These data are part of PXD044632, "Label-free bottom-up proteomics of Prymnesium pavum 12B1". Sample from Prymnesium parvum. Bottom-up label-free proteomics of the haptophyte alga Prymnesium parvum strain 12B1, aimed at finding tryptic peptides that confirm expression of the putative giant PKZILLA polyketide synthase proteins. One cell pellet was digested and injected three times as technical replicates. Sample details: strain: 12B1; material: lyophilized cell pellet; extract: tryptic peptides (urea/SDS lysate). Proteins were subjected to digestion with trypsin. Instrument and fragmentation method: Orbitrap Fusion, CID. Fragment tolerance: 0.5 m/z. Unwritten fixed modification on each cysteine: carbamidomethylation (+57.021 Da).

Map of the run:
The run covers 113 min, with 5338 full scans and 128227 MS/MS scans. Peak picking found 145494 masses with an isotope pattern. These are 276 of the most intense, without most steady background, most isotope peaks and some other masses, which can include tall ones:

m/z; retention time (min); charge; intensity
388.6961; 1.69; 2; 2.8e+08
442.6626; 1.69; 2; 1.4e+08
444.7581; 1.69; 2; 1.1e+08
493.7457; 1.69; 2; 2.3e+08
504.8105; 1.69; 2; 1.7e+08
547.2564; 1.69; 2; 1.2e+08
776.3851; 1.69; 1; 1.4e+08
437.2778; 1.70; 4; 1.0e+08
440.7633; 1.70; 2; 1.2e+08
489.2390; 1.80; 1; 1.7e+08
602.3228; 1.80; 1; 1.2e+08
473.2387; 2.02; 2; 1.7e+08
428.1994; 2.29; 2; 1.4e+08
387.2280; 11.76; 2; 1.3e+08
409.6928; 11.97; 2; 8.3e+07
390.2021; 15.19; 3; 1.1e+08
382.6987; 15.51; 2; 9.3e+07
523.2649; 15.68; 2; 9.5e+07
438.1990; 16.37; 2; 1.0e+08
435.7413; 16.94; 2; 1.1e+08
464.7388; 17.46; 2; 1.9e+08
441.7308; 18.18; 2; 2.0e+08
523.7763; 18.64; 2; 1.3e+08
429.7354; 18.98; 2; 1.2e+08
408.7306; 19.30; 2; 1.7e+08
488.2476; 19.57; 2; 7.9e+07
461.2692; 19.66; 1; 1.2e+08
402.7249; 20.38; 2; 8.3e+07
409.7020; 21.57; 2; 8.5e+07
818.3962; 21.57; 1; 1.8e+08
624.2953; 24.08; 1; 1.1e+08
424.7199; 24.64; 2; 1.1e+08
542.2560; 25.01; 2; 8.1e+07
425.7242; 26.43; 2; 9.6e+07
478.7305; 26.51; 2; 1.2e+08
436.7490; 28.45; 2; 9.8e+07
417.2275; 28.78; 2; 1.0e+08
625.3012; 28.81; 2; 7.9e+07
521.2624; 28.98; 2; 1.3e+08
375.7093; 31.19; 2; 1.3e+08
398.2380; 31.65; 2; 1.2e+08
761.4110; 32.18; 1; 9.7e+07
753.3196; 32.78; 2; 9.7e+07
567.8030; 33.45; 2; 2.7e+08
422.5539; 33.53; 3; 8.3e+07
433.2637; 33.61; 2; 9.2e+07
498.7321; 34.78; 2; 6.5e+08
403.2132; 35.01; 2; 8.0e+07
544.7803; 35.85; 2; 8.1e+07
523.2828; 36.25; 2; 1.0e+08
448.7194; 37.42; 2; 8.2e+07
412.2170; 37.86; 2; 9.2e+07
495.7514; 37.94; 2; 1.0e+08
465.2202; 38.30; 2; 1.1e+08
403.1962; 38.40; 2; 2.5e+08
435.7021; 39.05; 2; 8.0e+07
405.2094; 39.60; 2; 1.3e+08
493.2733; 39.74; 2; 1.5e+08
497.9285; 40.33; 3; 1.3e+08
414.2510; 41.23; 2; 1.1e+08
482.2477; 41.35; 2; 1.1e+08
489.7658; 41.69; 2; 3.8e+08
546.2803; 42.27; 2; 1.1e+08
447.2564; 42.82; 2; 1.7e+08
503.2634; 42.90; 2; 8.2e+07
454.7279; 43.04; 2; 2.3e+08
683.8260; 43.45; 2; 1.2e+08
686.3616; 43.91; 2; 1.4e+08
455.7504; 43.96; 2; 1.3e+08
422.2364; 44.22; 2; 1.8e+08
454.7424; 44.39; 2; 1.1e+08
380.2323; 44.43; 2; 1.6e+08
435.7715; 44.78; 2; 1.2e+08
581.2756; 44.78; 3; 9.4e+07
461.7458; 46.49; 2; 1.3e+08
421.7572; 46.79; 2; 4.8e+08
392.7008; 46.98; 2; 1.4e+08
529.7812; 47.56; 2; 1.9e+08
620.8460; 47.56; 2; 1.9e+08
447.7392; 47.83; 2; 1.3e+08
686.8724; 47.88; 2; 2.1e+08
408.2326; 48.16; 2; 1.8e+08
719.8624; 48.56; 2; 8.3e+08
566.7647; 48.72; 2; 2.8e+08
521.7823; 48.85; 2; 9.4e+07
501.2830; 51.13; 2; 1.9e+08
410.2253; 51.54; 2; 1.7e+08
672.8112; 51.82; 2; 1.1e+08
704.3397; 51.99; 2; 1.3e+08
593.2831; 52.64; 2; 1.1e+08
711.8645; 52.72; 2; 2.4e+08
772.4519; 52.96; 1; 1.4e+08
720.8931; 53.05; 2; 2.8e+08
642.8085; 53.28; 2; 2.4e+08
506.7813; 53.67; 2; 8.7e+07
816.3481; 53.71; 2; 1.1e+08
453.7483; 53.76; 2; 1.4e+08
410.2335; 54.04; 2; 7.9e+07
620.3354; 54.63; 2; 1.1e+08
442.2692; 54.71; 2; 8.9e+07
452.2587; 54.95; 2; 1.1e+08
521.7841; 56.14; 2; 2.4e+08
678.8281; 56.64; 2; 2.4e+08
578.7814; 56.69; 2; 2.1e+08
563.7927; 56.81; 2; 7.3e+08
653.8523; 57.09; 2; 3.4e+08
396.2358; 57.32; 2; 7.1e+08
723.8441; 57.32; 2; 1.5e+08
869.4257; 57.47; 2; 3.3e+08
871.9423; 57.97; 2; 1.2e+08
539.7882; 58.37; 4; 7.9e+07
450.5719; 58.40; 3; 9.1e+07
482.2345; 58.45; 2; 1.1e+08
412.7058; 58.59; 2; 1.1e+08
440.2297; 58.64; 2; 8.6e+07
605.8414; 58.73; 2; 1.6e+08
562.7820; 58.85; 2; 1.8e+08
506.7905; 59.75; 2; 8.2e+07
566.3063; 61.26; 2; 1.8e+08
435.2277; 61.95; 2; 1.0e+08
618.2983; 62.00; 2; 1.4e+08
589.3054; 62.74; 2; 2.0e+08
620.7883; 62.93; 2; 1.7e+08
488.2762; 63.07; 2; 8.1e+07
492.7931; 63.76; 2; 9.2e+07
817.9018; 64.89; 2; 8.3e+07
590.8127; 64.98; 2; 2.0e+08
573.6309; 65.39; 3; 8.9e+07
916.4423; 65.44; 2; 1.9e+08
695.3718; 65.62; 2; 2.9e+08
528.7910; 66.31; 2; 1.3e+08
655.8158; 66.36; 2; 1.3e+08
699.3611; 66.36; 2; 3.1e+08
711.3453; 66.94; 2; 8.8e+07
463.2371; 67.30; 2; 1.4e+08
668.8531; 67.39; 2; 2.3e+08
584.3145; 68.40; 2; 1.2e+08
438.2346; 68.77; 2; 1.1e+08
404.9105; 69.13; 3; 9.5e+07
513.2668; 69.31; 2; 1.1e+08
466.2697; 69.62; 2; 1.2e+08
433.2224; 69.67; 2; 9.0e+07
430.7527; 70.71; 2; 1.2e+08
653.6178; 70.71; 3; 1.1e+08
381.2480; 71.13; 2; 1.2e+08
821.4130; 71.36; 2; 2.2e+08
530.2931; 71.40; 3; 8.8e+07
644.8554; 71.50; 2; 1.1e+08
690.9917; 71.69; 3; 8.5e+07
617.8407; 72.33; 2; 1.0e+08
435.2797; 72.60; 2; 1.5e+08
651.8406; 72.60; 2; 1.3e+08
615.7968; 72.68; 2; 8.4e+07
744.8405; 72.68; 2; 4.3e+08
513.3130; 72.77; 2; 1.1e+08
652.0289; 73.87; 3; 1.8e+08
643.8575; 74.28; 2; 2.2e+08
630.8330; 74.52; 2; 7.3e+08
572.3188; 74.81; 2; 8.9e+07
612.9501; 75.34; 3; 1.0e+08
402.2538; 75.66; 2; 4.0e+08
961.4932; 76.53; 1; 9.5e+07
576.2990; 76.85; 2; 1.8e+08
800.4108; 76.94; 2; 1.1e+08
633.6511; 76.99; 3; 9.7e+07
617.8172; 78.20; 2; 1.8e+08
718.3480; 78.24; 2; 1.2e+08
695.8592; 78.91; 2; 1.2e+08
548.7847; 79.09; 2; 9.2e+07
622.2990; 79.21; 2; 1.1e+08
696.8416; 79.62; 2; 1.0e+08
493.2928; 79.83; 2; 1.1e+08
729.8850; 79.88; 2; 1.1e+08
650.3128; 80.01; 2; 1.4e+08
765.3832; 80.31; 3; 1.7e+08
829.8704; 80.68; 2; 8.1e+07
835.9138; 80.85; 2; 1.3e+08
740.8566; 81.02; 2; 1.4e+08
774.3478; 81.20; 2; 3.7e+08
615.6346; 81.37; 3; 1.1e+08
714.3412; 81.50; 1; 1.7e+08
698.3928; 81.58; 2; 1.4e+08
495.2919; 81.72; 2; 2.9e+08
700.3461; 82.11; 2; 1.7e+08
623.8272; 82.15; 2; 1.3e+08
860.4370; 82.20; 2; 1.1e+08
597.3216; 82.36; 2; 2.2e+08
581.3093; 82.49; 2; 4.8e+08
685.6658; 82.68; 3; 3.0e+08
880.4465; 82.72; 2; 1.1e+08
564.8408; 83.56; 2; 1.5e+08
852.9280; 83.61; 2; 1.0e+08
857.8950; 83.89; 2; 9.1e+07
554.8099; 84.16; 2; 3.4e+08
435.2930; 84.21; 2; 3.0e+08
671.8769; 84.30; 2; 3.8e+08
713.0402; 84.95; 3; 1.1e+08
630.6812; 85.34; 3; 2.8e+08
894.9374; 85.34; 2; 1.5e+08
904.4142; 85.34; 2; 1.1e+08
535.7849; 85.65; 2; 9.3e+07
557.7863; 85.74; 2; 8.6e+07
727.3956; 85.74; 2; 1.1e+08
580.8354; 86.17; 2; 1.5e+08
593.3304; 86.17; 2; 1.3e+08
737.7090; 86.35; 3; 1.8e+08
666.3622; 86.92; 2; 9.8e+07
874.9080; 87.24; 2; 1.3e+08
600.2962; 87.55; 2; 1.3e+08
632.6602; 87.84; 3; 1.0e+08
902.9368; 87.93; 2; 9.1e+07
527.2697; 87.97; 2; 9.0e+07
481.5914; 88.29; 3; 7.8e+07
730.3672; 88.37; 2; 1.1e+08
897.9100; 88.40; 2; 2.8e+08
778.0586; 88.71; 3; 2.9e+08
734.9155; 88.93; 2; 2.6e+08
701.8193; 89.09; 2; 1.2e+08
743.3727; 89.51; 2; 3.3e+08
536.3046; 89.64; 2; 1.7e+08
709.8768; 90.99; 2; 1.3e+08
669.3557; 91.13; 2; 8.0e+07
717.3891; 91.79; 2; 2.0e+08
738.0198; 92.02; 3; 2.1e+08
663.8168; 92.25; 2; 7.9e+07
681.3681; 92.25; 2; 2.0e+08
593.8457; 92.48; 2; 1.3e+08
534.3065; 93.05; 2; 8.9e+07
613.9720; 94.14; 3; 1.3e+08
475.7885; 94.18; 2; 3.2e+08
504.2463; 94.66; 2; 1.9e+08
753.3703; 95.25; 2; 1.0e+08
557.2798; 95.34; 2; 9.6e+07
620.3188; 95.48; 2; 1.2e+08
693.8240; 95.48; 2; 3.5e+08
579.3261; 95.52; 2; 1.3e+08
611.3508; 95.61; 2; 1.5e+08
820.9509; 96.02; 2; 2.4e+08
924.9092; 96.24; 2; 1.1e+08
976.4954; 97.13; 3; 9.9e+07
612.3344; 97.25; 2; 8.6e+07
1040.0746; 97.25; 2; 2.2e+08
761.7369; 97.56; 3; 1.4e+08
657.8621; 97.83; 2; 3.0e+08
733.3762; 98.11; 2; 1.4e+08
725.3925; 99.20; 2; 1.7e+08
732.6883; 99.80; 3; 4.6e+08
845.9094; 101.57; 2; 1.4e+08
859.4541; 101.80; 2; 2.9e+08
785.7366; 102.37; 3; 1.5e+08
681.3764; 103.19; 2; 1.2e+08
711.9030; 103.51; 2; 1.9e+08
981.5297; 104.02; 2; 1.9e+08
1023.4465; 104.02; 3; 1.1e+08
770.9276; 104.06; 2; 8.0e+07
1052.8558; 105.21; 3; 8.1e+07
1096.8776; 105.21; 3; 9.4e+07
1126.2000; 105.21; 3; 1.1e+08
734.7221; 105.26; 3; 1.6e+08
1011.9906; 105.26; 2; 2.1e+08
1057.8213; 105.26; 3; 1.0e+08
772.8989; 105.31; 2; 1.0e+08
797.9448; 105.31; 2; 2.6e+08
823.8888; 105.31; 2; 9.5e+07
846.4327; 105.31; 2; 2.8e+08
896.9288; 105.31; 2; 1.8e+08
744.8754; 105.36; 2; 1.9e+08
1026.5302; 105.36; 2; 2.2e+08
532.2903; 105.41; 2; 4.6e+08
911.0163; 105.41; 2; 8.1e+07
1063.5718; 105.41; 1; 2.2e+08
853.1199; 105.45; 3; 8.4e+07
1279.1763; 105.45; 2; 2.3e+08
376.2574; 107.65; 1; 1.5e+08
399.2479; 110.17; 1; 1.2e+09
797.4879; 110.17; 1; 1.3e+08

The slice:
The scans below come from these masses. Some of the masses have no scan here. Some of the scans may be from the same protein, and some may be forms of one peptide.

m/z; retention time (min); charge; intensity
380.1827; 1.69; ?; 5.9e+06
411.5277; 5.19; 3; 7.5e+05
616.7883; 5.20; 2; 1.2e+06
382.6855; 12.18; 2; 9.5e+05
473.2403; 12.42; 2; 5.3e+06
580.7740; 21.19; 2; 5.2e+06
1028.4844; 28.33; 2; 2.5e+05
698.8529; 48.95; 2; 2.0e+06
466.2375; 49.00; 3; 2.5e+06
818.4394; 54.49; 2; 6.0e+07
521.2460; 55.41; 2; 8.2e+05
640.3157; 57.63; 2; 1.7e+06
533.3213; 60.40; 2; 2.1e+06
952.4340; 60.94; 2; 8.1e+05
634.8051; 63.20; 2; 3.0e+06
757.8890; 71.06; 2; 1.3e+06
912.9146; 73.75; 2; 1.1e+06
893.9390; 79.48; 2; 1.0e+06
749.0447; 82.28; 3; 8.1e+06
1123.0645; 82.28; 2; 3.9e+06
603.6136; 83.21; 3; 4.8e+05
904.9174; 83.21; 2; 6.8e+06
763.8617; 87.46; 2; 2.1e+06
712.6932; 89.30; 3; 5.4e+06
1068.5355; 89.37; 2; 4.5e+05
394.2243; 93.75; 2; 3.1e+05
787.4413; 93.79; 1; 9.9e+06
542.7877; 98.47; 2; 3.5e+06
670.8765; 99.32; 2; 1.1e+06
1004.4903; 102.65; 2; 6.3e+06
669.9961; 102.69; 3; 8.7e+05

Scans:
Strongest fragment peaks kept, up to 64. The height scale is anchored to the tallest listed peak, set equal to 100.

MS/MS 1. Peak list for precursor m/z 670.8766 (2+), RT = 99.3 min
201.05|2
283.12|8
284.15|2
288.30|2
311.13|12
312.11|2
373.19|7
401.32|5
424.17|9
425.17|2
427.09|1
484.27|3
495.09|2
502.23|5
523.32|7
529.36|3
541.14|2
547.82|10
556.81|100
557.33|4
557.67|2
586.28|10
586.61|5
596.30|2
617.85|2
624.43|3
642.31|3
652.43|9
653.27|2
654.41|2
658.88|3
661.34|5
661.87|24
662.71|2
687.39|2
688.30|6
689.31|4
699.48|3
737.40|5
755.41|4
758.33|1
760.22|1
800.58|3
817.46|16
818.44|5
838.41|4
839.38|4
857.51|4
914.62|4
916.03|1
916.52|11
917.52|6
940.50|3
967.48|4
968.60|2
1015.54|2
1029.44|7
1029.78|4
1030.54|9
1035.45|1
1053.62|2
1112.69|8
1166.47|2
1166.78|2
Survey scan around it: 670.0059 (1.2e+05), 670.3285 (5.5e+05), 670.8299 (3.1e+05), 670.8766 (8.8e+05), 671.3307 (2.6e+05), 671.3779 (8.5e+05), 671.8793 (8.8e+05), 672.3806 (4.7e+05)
Fragment ions:
  288.30 y2+
  401.32 y3+
  529.36 y4+
  586.28 y5+
  699.48 y6+
  800.58 y7+
  857.51 y8+
  914.62 y9+
  1015.54 y10+
  1112.69 y11+
  556.81 y11++
  484.27 b5+
  642.31 b7+
  755.41 b8+
  940.50 b10+
  1053.62 b11+
  1166.78 b12+
  547.82 y11-H2O++
  523.32 b6-H2O+
  624.43 b7-H2O+
  737.40 b8-H2O+
  661.87 precursor-H2O++
Putative peptide: DLPTGGTLGQLLR
Match confidence: 99%
Close rivals: none found
Source protein: Trafficking protein particle complex subunit 11 (AB1Y20_005361, A0AB34J428)

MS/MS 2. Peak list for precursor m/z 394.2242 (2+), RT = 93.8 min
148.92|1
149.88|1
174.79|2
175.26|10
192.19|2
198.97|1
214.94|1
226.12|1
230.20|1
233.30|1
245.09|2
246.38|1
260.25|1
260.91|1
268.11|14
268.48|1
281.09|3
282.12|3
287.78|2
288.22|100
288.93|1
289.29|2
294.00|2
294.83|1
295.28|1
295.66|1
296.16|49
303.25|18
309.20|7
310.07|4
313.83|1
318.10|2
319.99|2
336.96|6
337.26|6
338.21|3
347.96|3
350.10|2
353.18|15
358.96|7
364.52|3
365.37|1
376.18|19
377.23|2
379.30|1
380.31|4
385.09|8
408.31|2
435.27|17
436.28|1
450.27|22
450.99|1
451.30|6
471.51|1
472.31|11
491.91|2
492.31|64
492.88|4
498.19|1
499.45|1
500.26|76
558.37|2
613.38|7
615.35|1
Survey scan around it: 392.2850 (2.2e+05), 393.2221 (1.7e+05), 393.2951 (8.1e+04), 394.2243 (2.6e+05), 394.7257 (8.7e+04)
Fragment ions:
  175.26 y1+
  288.22 y2+
  435.27 y3+
  492.31 y4+
  303.25 y5++
  296.16 b3+
  353.18 b4+
  500.26 b5+
  613.38 b6+
  268.11 a3+
  472.31 a5+
  436.28 y3+ iso1
Putative peptide: [-17.0265]-QAIGFLR
Match confidence: 90%
Close rivals: none found
Source protein: a variant or close relative of Chlorophyll a-b binding protein, chloroplastic (AB1Y20_000216, A0AB34K7V6)

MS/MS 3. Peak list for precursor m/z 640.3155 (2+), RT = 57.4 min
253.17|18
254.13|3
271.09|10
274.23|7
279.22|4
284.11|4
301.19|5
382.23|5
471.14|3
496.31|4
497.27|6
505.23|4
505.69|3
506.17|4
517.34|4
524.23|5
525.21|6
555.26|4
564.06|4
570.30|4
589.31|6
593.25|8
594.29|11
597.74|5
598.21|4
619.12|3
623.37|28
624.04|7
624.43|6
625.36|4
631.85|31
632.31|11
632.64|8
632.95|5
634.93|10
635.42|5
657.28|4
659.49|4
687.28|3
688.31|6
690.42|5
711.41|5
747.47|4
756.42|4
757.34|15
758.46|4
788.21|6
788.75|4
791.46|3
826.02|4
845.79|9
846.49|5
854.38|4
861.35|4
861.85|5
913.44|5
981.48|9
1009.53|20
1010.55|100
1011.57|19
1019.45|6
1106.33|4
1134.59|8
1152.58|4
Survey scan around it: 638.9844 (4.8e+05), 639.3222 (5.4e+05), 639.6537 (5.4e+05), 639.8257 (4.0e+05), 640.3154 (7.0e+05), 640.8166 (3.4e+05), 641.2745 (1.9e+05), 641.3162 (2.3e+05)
Fragment ions:
  593.25 y5+
  1009.53 y9+
  271.09 b3+
  524.23 b6+
  687.28 b7+
  253.17 b3-H2O+
  506.17 b6-H2O+
  854.38 b9-NH3+
Putative peptide: [+27.9949]-GGKPGVYPSFDK
Match confidence: 35%
Close rivals: another sequence or form (prob. 65%)
Source protein: Chlorophyll a-b binding protein, chloroplastic (AB1Y20_000216, A0AB34K7V6), if the peptide is right

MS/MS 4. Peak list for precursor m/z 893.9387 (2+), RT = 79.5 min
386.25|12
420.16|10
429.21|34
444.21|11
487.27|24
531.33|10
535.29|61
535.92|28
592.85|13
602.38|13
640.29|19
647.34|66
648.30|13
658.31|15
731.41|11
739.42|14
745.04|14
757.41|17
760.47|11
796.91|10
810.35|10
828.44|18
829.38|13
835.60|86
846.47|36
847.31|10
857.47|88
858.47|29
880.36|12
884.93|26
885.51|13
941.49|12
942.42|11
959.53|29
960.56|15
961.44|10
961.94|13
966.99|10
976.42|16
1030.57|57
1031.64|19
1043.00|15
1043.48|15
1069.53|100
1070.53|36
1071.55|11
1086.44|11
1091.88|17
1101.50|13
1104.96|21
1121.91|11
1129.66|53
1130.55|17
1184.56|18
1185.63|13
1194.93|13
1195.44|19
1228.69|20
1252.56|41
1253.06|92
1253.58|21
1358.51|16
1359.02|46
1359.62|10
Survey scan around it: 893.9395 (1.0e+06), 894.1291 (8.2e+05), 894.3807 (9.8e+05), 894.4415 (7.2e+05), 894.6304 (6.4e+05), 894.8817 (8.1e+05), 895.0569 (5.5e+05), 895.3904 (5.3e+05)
Fragment ions:
  531.33 y4+
  602.38 y5+
  731.41 y6+
  846.47 y7+
  959.53 y8+
  1030.57 y9+
  1129.66 y10+
  1228.69 y11+
  658.31 b7+
  757.41 b8+
  828.44 b9+
  941.49 b10+
  386.25 y3-NH3+
  835.60 y16-H2O++
  640.29 b7-H2O+
  739.42 b8-H2O+
  810.35 b9-H2O+
  884.93 precursor-H2O++
  847.31 y7+ iso1
  960.56 y8+ iso1
  1031.64 y9+ iso1
  1130.55 y10+ iso1
Putative peptide: VDDAGTVVALDEAQVER
Match confidence: 99%
Close rivals: none found
Source protein: Bromo domain-containing protein (AB1Y20_020701, A0AB34JYT2)

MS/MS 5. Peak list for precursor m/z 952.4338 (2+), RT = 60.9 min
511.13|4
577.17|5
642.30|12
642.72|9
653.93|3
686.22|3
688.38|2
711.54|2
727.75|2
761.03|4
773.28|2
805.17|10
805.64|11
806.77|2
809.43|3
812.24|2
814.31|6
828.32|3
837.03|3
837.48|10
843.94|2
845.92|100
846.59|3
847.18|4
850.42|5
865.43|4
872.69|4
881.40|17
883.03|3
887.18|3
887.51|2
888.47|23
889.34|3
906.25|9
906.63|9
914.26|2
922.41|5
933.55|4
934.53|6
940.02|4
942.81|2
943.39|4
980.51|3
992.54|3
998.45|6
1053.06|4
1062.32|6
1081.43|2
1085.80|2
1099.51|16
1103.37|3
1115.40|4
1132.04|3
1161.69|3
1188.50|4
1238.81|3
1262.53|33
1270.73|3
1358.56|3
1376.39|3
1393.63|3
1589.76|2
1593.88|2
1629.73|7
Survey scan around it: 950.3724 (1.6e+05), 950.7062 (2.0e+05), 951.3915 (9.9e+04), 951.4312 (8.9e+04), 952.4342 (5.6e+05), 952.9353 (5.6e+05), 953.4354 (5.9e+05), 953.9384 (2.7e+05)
Fragment ions:
  577.17 y5+
  805.64 y7+
  906.63 y8+
  1262.53 y12+
  845.92 y16++
  642.30 b7+
  998.45 b11+
  1099.51 b12+
  1629.73 b17+
  888.47 y8-H2O+
  980.51 b11-H2O+
  1081.43 b12-H2O+
  881.40 b10-H2O+ or y17++
  806.77 y7+ iso1
Putative peptide: AAAPPSM[+15.9949]P[+15.9949]SGVTPMNGMQK
Match confidence: 85%
Close rivals: another sequence or form (prob. 15%)
Source protein: Dihydrolipoamide acetyltransferase component of pyruvate dehydrogenase complex (AB1Y20_011740, A0AB34II98)

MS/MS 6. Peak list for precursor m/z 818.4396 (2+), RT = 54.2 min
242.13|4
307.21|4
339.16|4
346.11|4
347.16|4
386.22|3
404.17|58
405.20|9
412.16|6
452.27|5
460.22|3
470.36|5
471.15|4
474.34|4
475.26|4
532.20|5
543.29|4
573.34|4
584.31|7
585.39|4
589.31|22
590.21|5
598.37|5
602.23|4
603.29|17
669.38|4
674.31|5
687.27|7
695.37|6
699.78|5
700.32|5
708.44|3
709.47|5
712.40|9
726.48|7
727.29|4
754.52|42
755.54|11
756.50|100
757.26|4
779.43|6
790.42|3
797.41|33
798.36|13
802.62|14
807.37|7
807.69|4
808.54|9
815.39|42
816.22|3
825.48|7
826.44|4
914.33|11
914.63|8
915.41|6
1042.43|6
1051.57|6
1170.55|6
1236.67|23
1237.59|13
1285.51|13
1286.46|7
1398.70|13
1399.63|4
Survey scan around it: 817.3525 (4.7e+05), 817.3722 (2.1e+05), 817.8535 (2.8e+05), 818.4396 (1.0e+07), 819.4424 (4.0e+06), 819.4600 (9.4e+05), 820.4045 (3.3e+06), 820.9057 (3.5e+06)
Fragment ions: none made
Putative peptide: none found

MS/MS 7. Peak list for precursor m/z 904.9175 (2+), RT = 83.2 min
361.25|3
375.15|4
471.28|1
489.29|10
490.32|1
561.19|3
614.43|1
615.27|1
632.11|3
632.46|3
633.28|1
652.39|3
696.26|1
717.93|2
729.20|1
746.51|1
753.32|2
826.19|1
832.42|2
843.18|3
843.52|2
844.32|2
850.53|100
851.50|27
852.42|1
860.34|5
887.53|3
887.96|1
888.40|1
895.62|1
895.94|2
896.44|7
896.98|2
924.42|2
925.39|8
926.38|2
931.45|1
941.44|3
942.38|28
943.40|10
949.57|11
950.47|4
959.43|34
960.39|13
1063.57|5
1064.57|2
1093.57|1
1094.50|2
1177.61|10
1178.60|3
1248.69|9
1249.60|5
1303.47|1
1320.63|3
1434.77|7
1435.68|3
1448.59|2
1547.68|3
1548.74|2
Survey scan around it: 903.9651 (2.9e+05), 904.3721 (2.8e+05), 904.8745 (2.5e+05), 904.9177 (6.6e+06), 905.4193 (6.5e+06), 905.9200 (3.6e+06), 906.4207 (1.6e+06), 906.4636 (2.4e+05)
Fragment ions:
  361.25 y3+
  489.29 y4+
  652.39 y5+
  850.53 y7+
  949.57 y8+
  1063.57 y9+
  1177.61 y10+
  1248.69 y11+
  1434.77 y12+
  375.15 b3+
  561.19 b4+
  632.46 b5+
  860.34 b7+
  959.43 b8+
  1320.63 b11+
  1448.59 b12+
  1547.68 b13+
  941.44 b8-H2O+
  942.38 b8-NH3+
  895.94 precursor-H2O++
  490.32 y4+ iso1
  633.28 b5+ iso1
  851.50 y7+ iso1
  943.40 b8-NH3+ iso1
  950.47 y8+ iso1
  960.39 b8+ iso1
  1064.57 y9+ iso1
  1178.60 y10+ iso1
  1249.60 y11+ iso1
  1435.68 y12+ iso1
  1548.74 b13+ iso1
Putative peptide: NMEWANNVPTYQVSR
Match confidence: 99%
Close rivals: none found
Source protein: Dihydrolipoamide acetyltransferase component of pyruvate dehydrogenase complex (AB1Y20_011740, A0AB34II98)

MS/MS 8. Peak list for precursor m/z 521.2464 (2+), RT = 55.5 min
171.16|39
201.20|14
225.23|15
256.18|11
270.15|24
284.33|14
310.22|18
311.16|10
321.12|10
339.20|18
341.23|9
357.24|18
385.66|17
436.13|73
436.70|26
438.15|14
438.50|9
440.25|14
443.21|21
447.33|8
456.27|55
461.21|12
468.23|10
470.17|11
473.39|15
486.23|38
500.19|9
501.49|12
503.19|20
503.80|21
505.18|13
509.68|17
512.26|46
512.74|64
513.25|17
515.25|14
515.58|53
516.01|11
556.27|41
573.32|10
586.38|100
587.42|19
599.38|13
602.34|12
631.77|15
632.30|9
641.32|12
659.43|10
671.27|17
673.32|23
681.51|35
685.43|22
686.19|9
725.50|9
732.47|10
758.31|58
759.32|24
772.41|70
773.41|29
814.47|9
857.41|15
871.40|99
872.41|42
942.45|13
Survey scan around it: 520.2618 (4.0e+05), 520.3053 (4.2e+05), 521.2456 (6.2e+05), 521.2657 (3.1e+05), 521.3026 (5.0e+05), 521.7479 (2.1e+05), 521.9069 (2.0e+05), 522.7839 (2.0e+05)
Fragment ions:
  310.22 y2+
  556.27 y4+
  671.27 y5+
  758.31 y6+
  871.40 y7+
  436.13 y7++
  942.45 y8+
  171.16 b2+
  284.33 b3+
  486.23 b5+
  732.47 b7+
  468.23 b5-H2O+
  599.38 b6-H2O+
  256.18 a3+
  512.74 precursor-H2O++
  759.32 y6+ iso1
  872.41 y7+ iso1
Putative peptide: VAISDMDYK
Match confidence: 99%
Close rivals: none found
Source protein: 30S ribosomal protein S11 (AB1Y20_008229, A0AB34IW48)

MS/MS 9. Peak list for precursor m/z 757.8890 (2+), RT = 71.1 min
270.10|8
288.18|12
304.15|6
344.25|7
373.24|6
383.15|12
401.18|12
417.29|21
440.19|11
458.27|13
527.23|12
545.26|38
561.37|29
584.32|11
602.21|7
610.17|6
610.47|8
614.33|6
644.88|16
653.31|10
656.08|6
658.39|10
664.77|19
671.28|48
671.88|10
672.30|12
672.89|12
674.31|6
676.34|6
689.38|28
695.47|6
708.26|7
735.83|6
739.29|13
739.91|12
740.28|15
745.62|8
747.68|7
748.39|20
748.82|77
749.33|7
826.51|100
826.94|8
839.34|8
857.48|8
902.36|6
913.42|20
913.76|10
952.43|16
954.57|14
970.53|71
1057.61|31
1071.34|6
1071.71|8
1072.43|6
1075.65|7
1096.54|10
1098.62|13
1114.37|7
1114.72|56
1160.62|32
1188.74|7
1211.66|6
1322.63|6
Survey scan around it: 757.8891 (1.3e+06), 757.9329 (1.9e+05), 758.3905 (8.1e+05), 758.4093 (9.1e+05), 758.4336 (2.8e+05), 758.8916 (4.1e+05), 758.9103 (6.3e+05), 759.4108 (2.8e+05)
Fragment ions:
  304.15 y2+
  417.29 y3+
  658.39 y5+
  826.51 y7+
  913.42 y8+
  970.53 y9+
  1057.61 y10+
  1114.72 y11+
  614.33 y12++
  288.18 b3+
  401.18 b4+
  458.27 b5+
  602.21 b7+
  689.38 b8+
  857.48 b10+
  1098.62 b12+
  1211.66 b13+
  1096.54 y11-H2O+
  270.10 b3-H2O+
  383.15 b4-H2O+
  440.19 b5-H2O+
  584.32 b7-H2O+
  671.28 b8-H2O+
  839.34 b10-H2O+
  952.43 b11-H2O+
  1322.63 b14-H2O+
  373.24 a4+
  527.23 b6-H2O+ or y4-H2O+
  545.26 b6+ or y4+
  748.82 precursor-H2O++
Putative peptide: GETLGSGSPALQLER
Match confidence: 99%
Close rivals: none found
Source protein: Trafficking protein particle complex subunit 11 (AB1Y20_005361, A0AB34J428)

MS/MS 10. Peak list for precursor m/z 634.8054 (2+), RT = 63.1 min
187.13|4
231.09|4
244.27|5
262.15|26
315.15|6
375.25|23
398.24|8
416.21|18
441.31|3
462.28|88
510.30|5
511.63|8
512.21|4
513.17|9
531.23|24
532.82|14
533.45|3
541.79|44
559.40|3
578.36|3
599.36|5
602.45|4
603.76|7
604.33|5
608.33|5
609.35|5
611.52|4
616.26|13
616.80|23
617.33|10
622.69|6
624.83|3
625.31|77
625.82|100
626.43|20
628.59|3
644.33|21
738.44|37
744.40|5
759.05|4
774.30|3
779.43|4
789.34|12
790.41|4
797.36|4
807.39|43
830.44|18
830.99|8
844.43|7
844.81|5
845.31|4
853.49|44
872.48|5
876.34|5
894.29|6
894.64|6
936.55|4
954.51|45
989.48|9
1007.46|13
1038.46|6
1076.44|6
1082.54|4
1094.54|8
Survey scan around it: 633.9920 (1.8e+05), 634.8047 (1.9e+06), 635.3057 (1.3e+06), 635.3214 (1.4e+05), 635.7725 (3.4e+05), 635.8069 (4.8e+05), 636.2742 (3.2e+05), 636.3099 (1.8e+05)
Fragment ions:
  262.15 y2+
  375.25 y3+
  462.28 y4+
  625.31 y5+
  738.44 y6+
  853.49 y7+
  954.51 y8+
  1082.54 y9+
  541.79 y9++
  599.36 y10++
  187.13 b2+
  315.15 b3+
  416.21 b4+
  531.23 b5+
  644.33 b6+
  807.39 b7+
  894.29 b8+
  1007.46 b9+
  1094.54 b10+
  608.33 y5-NH3+
  936.55 y8-H2O+
  532.82 y9-H2O++
  398.24 b4-H2O+
  513.17 b5-H2O+
  789.34 b7-H2O+
  876.34 b8-H2O+
  989.48 b9-H2O+
  1076.44 b10-H2O+
  625.82 precursor-H2O++
Putative peptide: ADQTDLYSLSR
Match confidence: 99%
Close rivals: none found
Source protein: Dihydrolipoamide acetyltransferase component of pyruvate dehydrogenase complex (AB1Y20_011740, A0AB34II98)

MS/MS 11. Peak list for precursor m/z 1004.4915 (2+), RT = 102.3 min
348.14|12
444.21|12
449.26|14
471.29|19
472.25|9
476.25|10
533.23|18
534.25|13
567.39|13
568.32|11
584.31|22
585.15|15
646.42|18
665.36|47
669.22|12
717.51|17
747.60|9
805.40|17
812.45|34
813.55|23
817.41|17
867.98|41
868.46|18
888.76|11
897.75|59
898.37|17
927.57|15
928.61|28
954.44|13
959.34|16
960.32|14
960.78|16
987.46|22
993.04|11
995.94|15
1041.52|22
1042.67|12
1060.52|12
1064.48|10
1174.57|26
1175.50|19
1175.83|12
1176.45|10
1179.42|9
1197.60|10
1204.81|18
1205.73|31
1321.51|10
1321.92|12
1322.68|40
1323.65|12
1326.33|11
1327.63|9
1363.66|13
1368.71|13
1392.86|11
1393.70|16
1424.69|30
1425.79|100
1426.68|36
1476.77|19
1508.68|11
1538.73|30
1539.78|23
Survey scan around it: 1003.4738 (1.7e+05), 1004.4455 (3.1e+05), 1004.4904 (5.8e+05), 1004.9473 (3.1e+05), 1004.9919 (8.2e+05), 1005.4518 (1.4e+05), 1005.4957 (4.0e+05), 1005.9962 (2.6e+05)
Fragment ions:
  476.25 y4+
  533.23 y5+
  646.42 y6+
  717.51 y7+
  927.57 y9+
  1041.52 y10+
  1204.81 y11+
  1424.69 y13+
  471.29 b4+
  584.31 b5+
  812.45 y8-H2O+
  567.39 b5-NH3+
  1064.48 b9-NH3+
  813.55 y8-H2O+ iso1
  1042.67 y10+ iso1
Putative peptide: CNPVIGYYNPLALGEEAK
Match confidence: 99%
Close rivals: none found
Source protein: Chlorophyll a-b binding protein, chloroplastic (AB1Y20_000216, A0AB34K7V6)

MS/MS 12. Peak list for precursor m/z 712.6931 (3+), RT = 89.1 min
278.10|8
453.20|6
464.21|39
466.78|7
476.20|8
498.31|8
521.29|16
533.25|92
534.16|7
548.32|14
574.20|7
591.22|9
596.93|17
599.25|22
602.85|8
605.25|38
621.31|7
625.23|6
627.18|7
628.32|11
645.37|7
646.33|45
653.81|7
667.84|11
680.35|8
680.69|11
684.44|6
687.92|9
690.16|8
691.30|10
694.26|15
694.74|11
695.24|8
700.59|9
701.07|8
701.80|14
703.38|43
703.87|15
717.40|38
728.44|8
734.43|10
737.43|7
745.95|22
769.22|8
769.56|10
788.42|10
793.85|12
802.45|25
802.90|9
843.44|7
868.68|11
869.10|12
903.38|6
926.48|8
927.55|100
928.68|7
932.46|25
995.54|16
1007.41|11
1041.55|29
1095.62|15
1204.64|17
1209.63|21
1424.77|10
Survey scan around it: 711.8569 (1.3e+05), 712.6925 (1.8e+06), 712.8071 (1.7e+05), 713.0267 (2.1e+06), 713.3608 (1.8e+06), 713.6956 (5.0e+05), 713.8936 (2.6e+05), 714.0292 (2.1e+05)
Against scan 11, the neutral mass is about 128.09 Da heavier. Recurring here: that scan's y4+, y5+, y6+, y7+, y9+, y10+, y11+ and y13+. Shifted by that mass: that scan's b4+ to 599.25 (b5+ here).
Fragment ions:
  476.20 y4+
  533.25 y5+
  646.33 y6+
  717.40 y7+
  927.55 y9+
  464.21 y9++
  1041.55 y10+
  521.29 y10++
  1204.64 y11+
  602.85 y11++
  1424.77 y13+
  599.25 b5+
  932.46 b8+
  466.78 b8++
  1095.62 b9+
  548.32 b9++
  1209.63 b10+
  605.25 b10++
  653.81 b11++
  745.95 b13++
  802.45 b14++
  628.32 y6-H2O+
  703.87 y13-H2O++
  769.56 y14++ or b7+
  995.54 b18++ or y18-H2O++
  534.16 y5+ iso1
  928.68 y9+ iso1
Putative peptide: KCNPVIGYYNPLALGEEAK
Match confidence: 99%
Close rivals: none found
Source protein: Chlorophyll a-b binding protein, chloroplastic (AB1Y20_000216, A0AB34K7V6)

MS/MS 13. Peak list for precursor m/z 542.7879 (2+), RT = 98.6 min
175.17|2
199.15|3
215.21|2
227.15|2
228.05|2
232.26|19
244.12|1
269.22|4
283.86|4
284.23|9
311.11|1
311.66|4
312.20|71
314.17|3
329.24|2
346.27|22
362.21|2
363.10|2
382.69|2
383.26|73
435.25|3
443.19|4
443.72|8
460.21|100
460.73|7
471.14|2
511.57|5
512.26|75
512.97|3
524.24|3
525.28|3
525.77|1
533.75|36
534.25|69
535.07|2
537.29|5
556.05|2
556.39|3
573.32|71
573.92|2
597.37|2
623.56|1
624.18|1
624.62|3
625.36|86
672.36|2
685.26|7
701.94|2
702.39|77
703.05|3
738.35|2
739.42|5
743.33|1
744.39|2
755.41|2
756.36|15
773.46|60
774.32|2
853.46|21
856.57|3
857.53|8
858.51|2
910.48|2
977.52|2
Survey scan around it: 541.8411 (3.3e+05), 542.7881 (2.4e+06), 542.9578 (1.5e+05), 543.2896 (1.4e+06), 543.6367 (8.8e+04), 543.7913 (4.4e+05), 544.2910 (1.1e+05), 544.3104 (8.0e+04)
Fragment ions:
  175.17 y1+
  232.26 y2+
  346.27 y3+
  460.21 y4+
  573.32 y5+
  702.39 y6+
  773.46 y7+
  443.72 y8++
  199.15 b2+
  312.20 b3+
  383.26 b4+
  512.26 b5+
  625.36 b6+
  739.42 b7+
  853.46 b8+
  910.48 b9+
  215.21 y2-NH3+
  329.24 y3-NH3+
  443.19 y4-NH3+
  556.39 y5-NH3+
  685.26 y6-NH3+
  756.36 y7-NH3+
  284.23 a3+
  533.75 precursor-H2O++
  774.32 y7+ iso1
Putative peptide: [+27.9949]-GLLAEINNGR
Match confidence: 70%
Close rivals: [+27.9949]-GLIAELNNGR (prob. 20%)
These differ only by I and L, which have the same mass.
Source protein: Chlorophyll a-b binding protein, chloroplastic (AB1Y20_000216, A0AB34K7V6)

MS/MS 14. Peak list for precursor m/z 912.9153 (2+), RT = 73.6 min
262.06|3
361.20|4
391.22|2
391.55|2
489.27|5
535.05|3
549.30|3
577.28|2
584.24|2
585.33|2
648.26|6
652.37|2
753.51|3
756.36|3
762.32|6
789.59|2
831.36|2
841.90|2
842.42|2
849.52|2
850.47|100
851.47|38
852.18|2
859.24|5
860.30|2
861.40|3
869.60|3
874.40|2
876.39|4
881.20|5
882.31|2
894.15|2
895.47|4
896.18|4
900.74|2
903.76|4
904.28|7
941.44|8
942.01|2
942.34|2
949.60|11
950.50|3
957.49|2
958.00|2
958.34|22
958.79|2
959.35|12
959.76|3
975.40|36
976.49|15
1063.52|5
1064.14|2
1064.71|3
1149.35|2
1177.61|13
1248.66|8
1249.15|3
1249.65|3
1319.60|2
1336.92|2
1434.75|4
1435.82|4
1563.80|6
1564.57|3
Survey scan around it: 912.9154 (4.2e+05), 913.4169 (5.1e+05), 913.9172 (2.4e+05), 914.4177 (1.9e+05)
Against scan 7, the neutral mass is about 16.00 Da heavier. Recurring here: that scan's y4+, y5+, y7+, y8+, y9+, y10+, y11+ and y12+. Shifted by that mass: that scan's b3+ to 391.22, b4+ to 577.28, b5+ to 648.26, b7+ to 876.39, b8+ to 975.40.
Fragment ions:
  361.20 y3+
  489.27 y4+
  652.37 y5+
  753.51 y6+
  850.47 y7+
  949.60 y8+
  1063.52 y9+
  1177.61 y10+
  1248.66 y11+
  1434.75 y12+
  262.06 b2+
  391.22 b3+
  577.28 b4+
  648.26 b5+
  762.32 b6+
  876.39 b7+
  975.40 b8+
  859.24 b7-NH3+
  957.49 b8-H2O+
  958.34 b8-NH3+
  1319.60 b11-NH3+
  549.30 a4+
  851.47 y7+ iso1
  860.30 b7-NH3+ iso1
  950.50 y8+ iso1
  976.49 b8+ iso1
Putative peptide: NM[+15.9949]EWANNVPTYQVSR
Match confidence: 99%
Close rivals: none found
Source protein: Dihydrolipoamide acetyltransferase component of pyruvate dehydrogenase complex (AB1Y20_011740, A0AB34II98)

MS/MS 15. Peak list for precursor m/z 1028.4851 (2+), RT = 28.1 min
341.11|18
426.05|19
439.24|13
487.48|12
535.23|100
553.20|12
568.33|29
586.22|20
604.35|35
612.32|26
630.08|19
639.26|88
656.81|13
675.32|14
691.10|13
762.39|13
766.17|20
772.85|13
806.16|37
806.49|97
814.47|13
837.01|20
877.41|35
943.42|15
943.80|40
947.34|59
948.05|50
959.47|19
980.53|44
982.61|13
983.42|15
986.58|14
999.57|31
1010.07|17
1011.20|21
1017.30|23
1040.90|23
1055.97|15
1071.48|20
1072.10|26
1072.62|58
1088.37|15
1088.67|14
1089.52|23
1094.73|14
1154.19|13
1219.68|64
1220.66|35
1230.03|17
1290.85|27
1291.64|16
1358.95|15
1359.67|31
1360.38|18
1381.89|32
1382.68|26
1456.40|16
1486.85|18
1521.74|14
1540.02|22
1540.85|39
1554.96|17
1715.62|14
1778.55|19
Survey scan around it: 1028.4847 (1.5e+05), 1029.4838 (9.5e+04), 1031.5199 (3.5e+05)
Fragment ions: none made
Putative peptide: unassigned

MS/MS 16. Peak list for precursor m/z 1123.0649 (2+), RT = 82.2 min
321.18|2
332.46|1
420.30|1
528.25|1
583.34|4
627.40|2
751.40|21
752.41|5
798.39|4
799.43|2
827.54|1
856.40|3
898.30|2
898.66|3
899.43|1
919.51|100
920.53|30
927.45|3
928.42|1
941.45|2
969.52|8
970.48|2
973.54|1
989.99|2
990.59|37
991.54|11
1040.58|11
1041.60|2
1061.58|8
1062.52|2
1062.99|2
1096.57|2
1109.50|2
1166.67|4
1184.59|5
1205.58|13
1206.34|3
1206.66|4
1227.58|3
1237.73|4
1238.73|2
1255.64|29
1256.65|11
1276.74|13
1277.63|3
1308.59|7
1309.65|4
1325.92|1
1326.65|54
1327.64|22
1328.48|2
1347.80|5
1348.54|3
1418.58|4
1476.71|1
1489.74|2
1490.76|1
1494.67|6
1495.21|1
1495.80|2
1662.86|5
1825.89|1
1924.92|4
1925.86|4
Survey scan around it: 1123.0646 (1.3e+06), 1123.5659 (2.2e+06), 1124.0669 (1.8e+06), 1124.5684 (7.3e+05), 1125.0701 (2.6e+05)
Fragment ions:
  321.18 y3+
  420.30 y4+
  583.34 y5+
  751.40 y7+
  919.51 y9+
  990.59 y10+
  1061.58 y11+
  1205.58 y13+
  1276.74 y14+
  1347.80 y15+
  1489.74 y17+
  528.25 b5+
  898.66 b9+
  969.52 b10+
  1040.58 b11+
  1184.59 b13+
  1255.64 b14+
  1326.65 b15+
  1494.67 b17+
  1662.86 b19+
  1825.89 b20+
  1924.92 b21+
  973.54 y10-NH3+
  1109.50 b12-H2O+
  1166.67 b13-H2O+
  1237.73 b14-H2O+
  1308.59 b15-H2O+
  1476.71 b17-H2O+
  941.45 a10+
  1227.58 a14+
  752.41 y7+ iso1
  920.53 y9+ iso1
  970.48 b10+ iso1
  991.54 y10+ iso1
  1041.60 b11+ iso1
  1062.52 y11+ iso1
  1238.73 b14-H2O+ iso1
  1256.65 b14+ iso1
  1277.63 y14+ iso1
  1327.64 b15+ iso1
  1490.76 y17+ iso1
  1925.86 b21+ iso1
Putative peptide: IVAEDVEAAAASGAAPAPAYVSSK
Match confidence: 99%
Close rivals: none found
Source protein: Dihydrolipoamide acetyltransferase component of pyruvate dehydrogenase complex (AB1Y20_011740, A0AB34II98)

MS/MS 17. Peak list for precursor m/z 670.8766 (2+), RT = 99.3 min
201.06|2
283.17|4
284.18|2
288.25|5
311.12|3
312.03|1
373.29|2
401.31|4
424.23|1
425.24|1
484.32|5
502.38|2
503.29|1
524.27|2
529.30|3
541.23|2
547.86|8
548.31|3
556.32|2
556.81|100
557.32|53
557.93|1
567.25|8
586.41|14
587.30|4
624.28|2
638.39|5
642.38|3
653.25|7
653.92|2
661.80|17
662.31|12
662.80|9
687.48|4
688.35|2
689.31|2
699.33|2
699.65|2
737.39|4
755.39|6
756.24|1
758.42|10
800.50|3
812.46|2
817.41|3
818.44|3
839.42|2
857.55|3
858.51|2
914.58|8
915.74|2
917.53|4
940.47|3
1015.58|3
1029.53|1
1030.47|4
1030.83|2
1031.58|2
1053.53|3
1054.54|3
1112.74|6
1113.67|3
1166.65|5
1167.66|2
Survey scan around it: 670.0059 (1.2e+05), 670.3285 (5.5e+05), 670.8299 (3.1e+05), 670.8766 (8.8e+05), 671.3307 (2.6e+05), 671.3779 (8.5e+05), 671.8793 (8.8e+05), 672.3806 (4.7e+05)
The same precursor as scan 1 and at about the same time. Recurring here: that scan's y4+, y5+, y7+, y8+, y9+, y10+, y11+ and y11++.
Fragment ions:
  288.25 y2+
  401.31 y3+
  529.30 y4+
  586.41 y5+
  800.50 y7+
  857.55 y8+
  914.58 y9+
  1015.58 y10+
  1112.74 y11+
  556.81 y11++
  484.32 b5+
  642.38 b7+
  755.39 b8+
  812.46 b9+
  940.47 b10+
  1053.53 b11+
  1166.65 b12+
  547.86 y11-H2O++
  737.39 b8-H2O+
  661.80 precursor-H2O++
  587.30 y5+ iso1
  756.24 b8+ iso1
  858.51 y8+ iso1
  915.74 y9+ iso1
  1113.67 y11+ iso1
  1167.66 b12+ iso1
Putative peptide: DLPTGGTLGQLLR
Match confidence: 99%
Close rivals: none found
Source protein: Trafficking protein particle complex subunit 11 (AB1Y20_005361, A0AB34J428)

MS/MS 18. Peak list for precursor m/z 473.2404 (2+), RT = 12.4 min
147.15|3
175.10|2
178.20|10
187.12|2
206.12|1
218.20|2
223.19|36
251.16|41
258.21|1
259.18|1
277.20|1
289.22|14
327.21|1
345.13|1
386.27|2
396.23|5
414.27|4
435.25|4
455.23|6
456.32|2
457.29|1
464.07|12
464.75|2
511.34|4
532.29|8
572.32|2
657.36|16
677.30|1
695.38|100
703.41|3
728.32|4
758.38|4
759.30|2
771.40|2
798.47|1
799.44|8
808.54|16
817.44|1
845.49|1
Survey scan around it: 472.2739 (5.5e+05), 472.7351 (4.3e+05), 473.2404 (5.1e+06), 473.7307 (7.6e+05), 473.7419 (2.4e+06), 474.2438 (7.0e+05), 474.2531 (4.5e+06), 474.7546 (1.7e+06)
Fragment ions:
  147.15 y1+
  218.20 y2+
  289.22 y3+
  532.29 y6+
  695.38 y7+
  808.54 y8+
  251.16 b2+
  414.27 b3+
  657.36 b6+
  728.32 b7+
  799.44 b8+
  396.23 b3-H2O+
  223.19 a2+
  771.40 a8+
  464.07 precursor-H2O++
Putative peptide: HIYGADAAK
Match confidence: 99%
Close rivals: none found
Source protein: Dihydrolipoamide acetyltransferase component of pyruvate dehydrogenase complex (AB1Y20_011740, A0AB34II98)

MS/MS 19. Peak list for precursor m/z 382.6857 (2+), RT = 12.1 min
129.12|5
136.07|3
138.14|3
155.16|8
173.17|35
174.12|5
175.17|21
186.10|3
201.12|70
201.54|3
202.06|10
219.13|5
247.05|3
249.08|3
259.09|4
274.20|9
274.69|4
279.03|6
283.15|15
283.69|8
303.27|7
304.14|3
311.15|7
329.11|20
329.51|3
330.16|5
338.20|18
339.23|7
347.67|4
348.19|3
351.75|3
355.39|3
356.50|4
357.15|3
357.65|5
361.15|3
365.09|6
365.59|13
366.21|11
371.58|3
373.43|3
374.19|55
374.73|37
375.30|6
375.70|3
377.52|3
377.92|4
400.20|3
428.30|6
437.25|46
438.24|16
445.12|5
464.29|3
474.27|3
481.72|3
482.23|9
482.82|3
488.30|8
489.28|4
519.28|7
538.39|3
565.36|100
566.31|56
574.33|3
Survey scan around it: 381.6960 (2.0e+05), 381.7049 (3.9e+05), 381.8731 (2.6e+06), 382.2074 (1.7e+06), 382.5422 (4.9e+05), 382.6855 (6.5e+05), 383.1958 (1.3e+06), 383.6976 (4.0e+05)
Fragment ions: none made
Putative peptide: no confident match

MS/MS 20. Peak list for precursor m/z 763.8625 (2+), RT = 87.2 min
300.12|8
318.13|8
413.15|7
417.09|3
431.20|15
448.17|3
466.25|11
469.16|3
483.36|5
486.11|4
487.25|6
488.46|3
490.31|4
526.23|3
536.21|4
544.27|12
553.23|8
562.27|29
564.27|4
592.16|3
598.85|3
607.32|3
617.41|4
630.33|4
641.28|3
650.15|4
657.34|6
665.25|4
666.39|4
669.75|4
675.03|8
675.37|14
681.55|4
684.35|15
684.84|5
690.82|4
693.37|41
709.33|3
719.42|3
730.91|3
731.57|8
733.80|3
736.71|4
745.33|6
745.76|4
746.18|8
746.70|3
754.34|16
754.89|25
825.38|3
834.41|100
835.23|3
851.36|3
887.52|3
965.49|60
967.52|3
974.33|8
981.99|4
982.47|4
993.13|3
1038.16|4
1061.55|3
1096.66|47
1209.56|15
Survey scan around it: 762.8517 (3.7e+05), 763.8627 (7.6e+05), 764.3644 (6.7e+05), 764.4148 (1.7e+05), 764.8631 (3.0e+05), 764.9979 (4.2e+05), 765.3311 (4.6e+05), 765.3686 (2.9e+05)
Fragment ions:
  466.25 y4+
  553.23 y5+
  666.39 y6+
  834.41 y8+
  965.49 y9+
  1096.66 y10+
  1209.56 y11+
  318.13 b3+
  431.20 b4+
  562.27 b5+
  693.37 b6+
  1061.55 b10+
  448.17 y4-H2O+
  536.21 y5-NH3+
  719.42 y7-H2O+
  300.12 b3-H2O+
  413.15 b4-H2O+
  544.27 b5-H2O+
  675.37 b6-H2O+
  665.25 a6+
  754.89 precursor-H2O++
  835.23 y8+ iso1
Putative peptide: STEIMMPALSSTMK
Match confidence: 99%
Close rivals: none found
Source protein: Dihydrolipoamide acetyltransferase component of pyruvate dehydrogenase complex (AB1Y20_011740, A0AB34II98)

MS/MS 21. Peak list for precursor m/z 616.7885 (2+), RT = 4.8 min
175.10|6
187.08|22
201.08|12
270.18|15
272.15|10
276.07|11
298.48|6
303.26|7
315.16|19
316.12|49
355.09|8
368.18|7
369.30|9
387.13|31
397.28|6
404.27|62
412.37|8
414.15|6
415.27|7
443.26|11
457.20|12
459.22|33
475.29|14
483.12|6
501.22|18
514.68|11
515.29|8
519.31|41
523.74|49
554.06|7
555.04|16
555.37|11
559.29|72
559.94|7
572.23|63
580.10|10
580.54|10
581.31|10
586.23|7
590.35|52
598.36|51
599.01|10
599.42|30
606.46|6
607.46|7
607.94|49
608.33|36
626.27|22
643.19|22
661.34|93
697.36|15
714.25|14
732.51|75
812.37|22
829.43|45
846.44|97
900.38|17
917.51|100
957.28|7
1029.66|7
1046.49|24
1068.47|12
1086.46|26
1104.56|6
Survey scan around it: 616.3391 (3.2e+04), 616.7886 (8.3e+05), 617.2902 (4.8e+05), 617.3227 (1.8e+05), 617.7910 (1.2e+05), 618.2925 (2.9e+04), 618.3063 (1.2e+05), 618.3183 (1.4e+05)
Fragment ions:
  187.08 y2+
  519.31 y6+
  590.35 y7+
  661.34 y8+
  732.51 y9+
  1104.56 y13+
  315.16 b3+
  501.22 b5+
  572.23 b6+
  1046.49 b12+
  523.74 b12++
  559.29 b13++
  414.15 y5-H2O+
  415.27 y5-NH3+
  900.38 y11-H2O+
  1086.46 y13-H2O+
  355.09 b4-NH3+
  483.12 b5-H2O+
  555.37 b6-NH3+
  626.27 b7-NH3+
  697.36 b8-NH3+
  607.94 precursor-H2O++
Putative peptide: KEGGEAAASSASAP
Match confidence: 99%
Close rivals: none found
Source protein: Vps72/YL1 C-terminal domain-containing protein (AB1Y20_008253, A0AB34ITT7)

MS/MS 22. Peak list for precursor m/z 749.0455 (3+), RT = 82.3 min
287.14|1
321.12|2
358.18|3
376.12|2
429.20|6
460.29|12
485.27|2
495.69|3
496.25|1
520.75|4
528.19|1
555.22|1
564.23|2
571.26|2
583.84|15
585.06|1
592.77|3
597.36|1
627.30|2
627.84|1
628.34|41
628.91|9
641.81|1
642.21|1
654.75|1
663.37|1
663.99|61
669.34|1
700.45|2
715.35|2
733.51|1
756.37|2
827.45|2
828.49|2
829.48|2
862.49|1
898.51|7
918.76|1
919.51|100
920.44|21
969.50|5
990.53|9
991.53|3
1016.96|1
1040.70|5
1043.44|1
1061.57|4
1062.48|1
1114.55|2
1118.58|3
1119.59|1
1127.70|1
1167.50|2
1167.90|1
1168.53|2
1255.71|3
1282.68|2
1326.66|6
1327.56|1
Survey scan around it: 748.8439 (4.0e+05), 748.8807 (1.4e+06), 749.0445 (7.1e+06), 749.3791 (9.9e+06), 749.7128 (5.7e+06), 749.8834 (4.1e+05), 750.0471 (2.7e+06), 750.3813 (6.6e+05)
The same neutral mass as scan 16, in a different charge state and at about the same time. Shared peaks include scan 16's b10+, b11+, b14+, b15+, y3+, y9+, y10+ and y11+.
Fragment ions:
  321.12 y3+
  919.51 y9+
  460.29 y9++
  990.53 y10+
  495.69 y10++
  1061.57 y11+
  1118.58 y12+
  898.51 b9+
  969.50 b10+
  1040.70 b11+
  520.75 b11++
  592.77 b13++
  1255.71 b14+
  628.34 b14++
  1326.66 b15+
  663.99 b15++
  583.84 b13-H2O++
  920.44 y9+ iso1
  991.53 y10+ iso1
  1062.48 y11+ iso1
  1119.59 y12+ iso1
  1327.56 b15+ iso1
Putative peptide: IVAEDVEAAAASGAAPAPAYVSSK
Match confidence: 99%
Close rivals: none found
Source protein: Dihydrolipoamide acetyltransferase component of pyruvate dehydrogenase complex (AB1Y20_011740, A0AB34II98)

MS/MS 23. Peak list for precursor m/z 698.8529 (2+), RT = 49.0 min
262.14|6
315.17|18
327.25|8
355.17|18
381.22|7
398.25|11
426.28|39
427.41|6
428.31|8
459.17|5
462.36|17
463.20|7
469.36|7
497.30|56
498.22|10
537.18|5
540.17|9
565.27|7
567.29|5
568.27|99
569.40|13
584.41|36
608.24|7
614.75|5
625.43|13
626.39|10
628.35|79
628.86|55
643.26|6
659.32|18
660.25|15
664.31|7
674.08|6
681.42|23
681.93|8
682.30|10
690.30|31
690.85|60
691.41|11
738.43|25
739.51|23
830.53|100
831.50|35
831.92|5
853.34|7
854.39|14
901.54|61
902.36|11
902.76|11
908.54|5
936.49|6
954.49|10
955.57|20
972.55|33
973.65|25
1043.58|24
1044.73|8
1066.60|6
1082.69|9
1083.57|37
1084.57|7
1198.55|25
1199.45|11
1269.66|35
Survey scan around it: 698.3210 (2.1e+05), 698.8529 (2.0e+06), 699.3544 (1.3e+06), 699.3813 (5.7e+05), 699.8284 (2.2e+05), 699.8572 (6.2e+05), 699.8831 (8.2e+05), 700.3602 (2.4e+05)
Relative to scan 10, the neutral mass is about 128.10 Da heavier. Shared peaks include scan 10's y2+, y4+, y5+, y6+, y7+, y8+ and y9+. Shifted by that mass: scan 10's b2+ to 315.17 (b3+ here), b5+ to 659.32 (b6+ here).
Fragment ions:
  262.14 y2+
  462.36 y4+
  625.43 y5+
  738.43 y6+
  853.34 y7+
  954.49 y8+
  1082.69 y9+
  315.17 b3+
  659.32 b6+
  568.27 b10++
  608.24 y5-NH3+
  936.49 y8-H2O+
  426.28 b4-NH3+
  690.30 precursor-H2O++
  463.20 y4+ iso1
Putative peptide: KADQTDLYSLSR
Match confidence: 99%
Close rivals: none found
Source protein: Dihydrolipoamide acetyltransferase component of pyruvate dehydrogenase complex (AB1Y20_011740, A0AB34II98)

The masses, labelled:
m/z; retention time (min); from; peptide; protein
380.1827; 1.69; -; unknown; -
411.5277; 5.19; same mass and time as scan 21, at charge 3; KEGGEAAASSASAP; Vps72/YL1 C-terminal domain-containing protein (A0AB34ITT7)
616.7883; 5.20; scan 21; KEGGEAAASSASAP; Vps72/YL1 C-terminal domain-containing protein (A0AB34ITT7)
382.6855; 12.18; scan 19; unknown; -
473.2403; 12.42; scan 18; HIYGADAAK; Dihydrolipoamide acetyltransferase component of pyruvate dehydrogenase complex (A0AB34II98)
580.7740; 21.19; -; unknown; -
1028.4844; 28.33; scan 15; unknown; -
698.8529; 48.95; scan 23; KADQTDLYSLSR; Dihydrolipoamide acetyltransferase component of pyruvate dehydrogenase complex (A0AB34II98)
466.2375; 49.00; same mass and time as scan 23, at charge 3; KADQTDLYSLSR; Dihydrolipoamide acetyltransferase component of pyruvate dehydrogenase complex (A0AB34II98)
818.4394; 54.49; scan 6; unknown; -
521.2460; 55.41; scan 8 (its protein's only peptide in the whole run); VAISDMDYK; 30S ribosomal protein S11 (A0AB34IW48) (rests on one peptide)
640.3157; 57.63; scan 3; [+27.9949]-GGKPGVYPSFDK (only a guess); Chlorophyll a-b binding protein, chloroplastic (A0AB34K7V6), if the peptide is right
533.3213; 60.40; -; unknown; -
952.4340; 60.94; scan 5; AAAPPSM[+15.9949]P[+15.9949]SGVTPMNGMQK; Dihydrolipoamide acetyltransferase component of pyruvate dehydrogenase complex (A0AB34II98)
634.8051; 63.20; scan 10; ADQTDLYSLSR; Dihydrolipoamide acetyltransferase component of pyruvate dehydrogenase complex (A0AB34II98)
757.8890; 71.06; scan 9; GETLGSGSPALQLER; Trafficking protein particle complex subunit 11 (A0AB34J428)
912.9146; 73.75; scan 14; NM[+15.9949]EWANNVPTYQVSR; Dihydrolipoamide acetyltransferase component of pyruvate dehydrogenase complex (A0AB34II98)
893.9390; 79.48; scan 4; VDDAGTVVALDEAQVER; Bromo domain-containing protein (A0AB34JYT2)
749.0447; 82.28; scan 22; IVAEDVEAAAASGAAPAPAYVSSK; Dihydrolipoamide acetyltransferase component of pyruvate dehydrogenase complex (A0AB34II98)
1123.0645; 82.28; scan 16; IVAEDVEAAAASGAAPAPAYVSSK; Dihydrolipoamide acetyltransferase component of pyruvate dehydrogenase complex (A0AB34II98)
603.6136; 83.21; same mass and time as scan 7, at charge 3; NMEWANNVPTYQVSR; Dihydrolipoamide acetyltransferase component of pyruvate dehydrogenase complex (A0AB34II98)
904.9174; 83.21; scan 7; NMEWANNVPTYQVSR; Dihydrolipoamide acetyltransferase component of pyruvate dehydrogenase complex (A0AB34II98)
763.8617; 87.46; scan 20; STEIMMPALSSTMK; Dihydrolipoamide acetyltransferase component of pyruvate dehydrogenase complex (A0AB34II98)
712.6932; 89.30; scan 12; KCNPVIGYYNPLALGEEAK; Chlorophyll a-b binding protein, chloroplastic (A0AB34K7V6)
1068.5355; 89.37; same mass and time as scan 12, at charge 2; KCNPVIGYYNPLALGEEAK; Chlorophyll a-b binding protein, chloroplastic (A0AB34K7V6)
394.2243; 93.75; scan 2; [-17.0265]-QAIGFLR; a variant or close relative of Chlorophyll a-b binding protein, chloroplastic (A0AB34K7V6)
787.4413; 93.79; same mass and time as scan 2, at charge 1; [-17.0265]-QAIGFLR; a variant or close relative of Chlorophyll a-b binding protein, chloroplastic (A0AB34K7V6)
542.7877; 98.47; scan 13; [+27.9949]-GLLAEINNGR (I or L uncertain); Chlorophyll a-b binding protein, chloroplastic (A0AB34K7V6)
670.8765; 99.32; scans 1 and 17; DLPTGGTLGQLLR; Trafficking protein particle complex subunit 11 (A0AB34J428)
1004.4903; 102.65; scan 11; CNPVIGYYNPLALGEEAK; Chlorophyll a-b binding protein, chloroplastic (A0AB34K7V6)
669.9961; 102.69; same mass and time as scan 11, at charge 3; CNPVIGYYNPLALGEEAK; Chlorophyll a-b binding protein, chloroplastic (A0AB34K7V6)

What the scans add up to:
- Scans 1, 9 and 17: 2 peptides of Trafficking protein particle complex subunit 11 (AB1Y20_005361, A0AB34J428). These scans cover residues 795-809 and 1021-1033 of its 1125 residues.
- Scans 2, 11, 12 and 13: 4 peptides of Chlorophyll a-b binding protein, chloroplastic (AB1Y20_000216, A0AB34K7V6) or of its close relatives. Scan 3 may belong here too.
- Scans 5, 7, 10, 14, 16, 18, 20, 22 and 23: 7 peptides of Dihydrolipoamide acetyltransferase component of pyruvate dehydrogenase complex (AB1Y20_011740, A0AB34II98). These scans cover residues 41-54, 304-327, 399-417, 422-436, 510-521 and 613-621 of its 639 residues.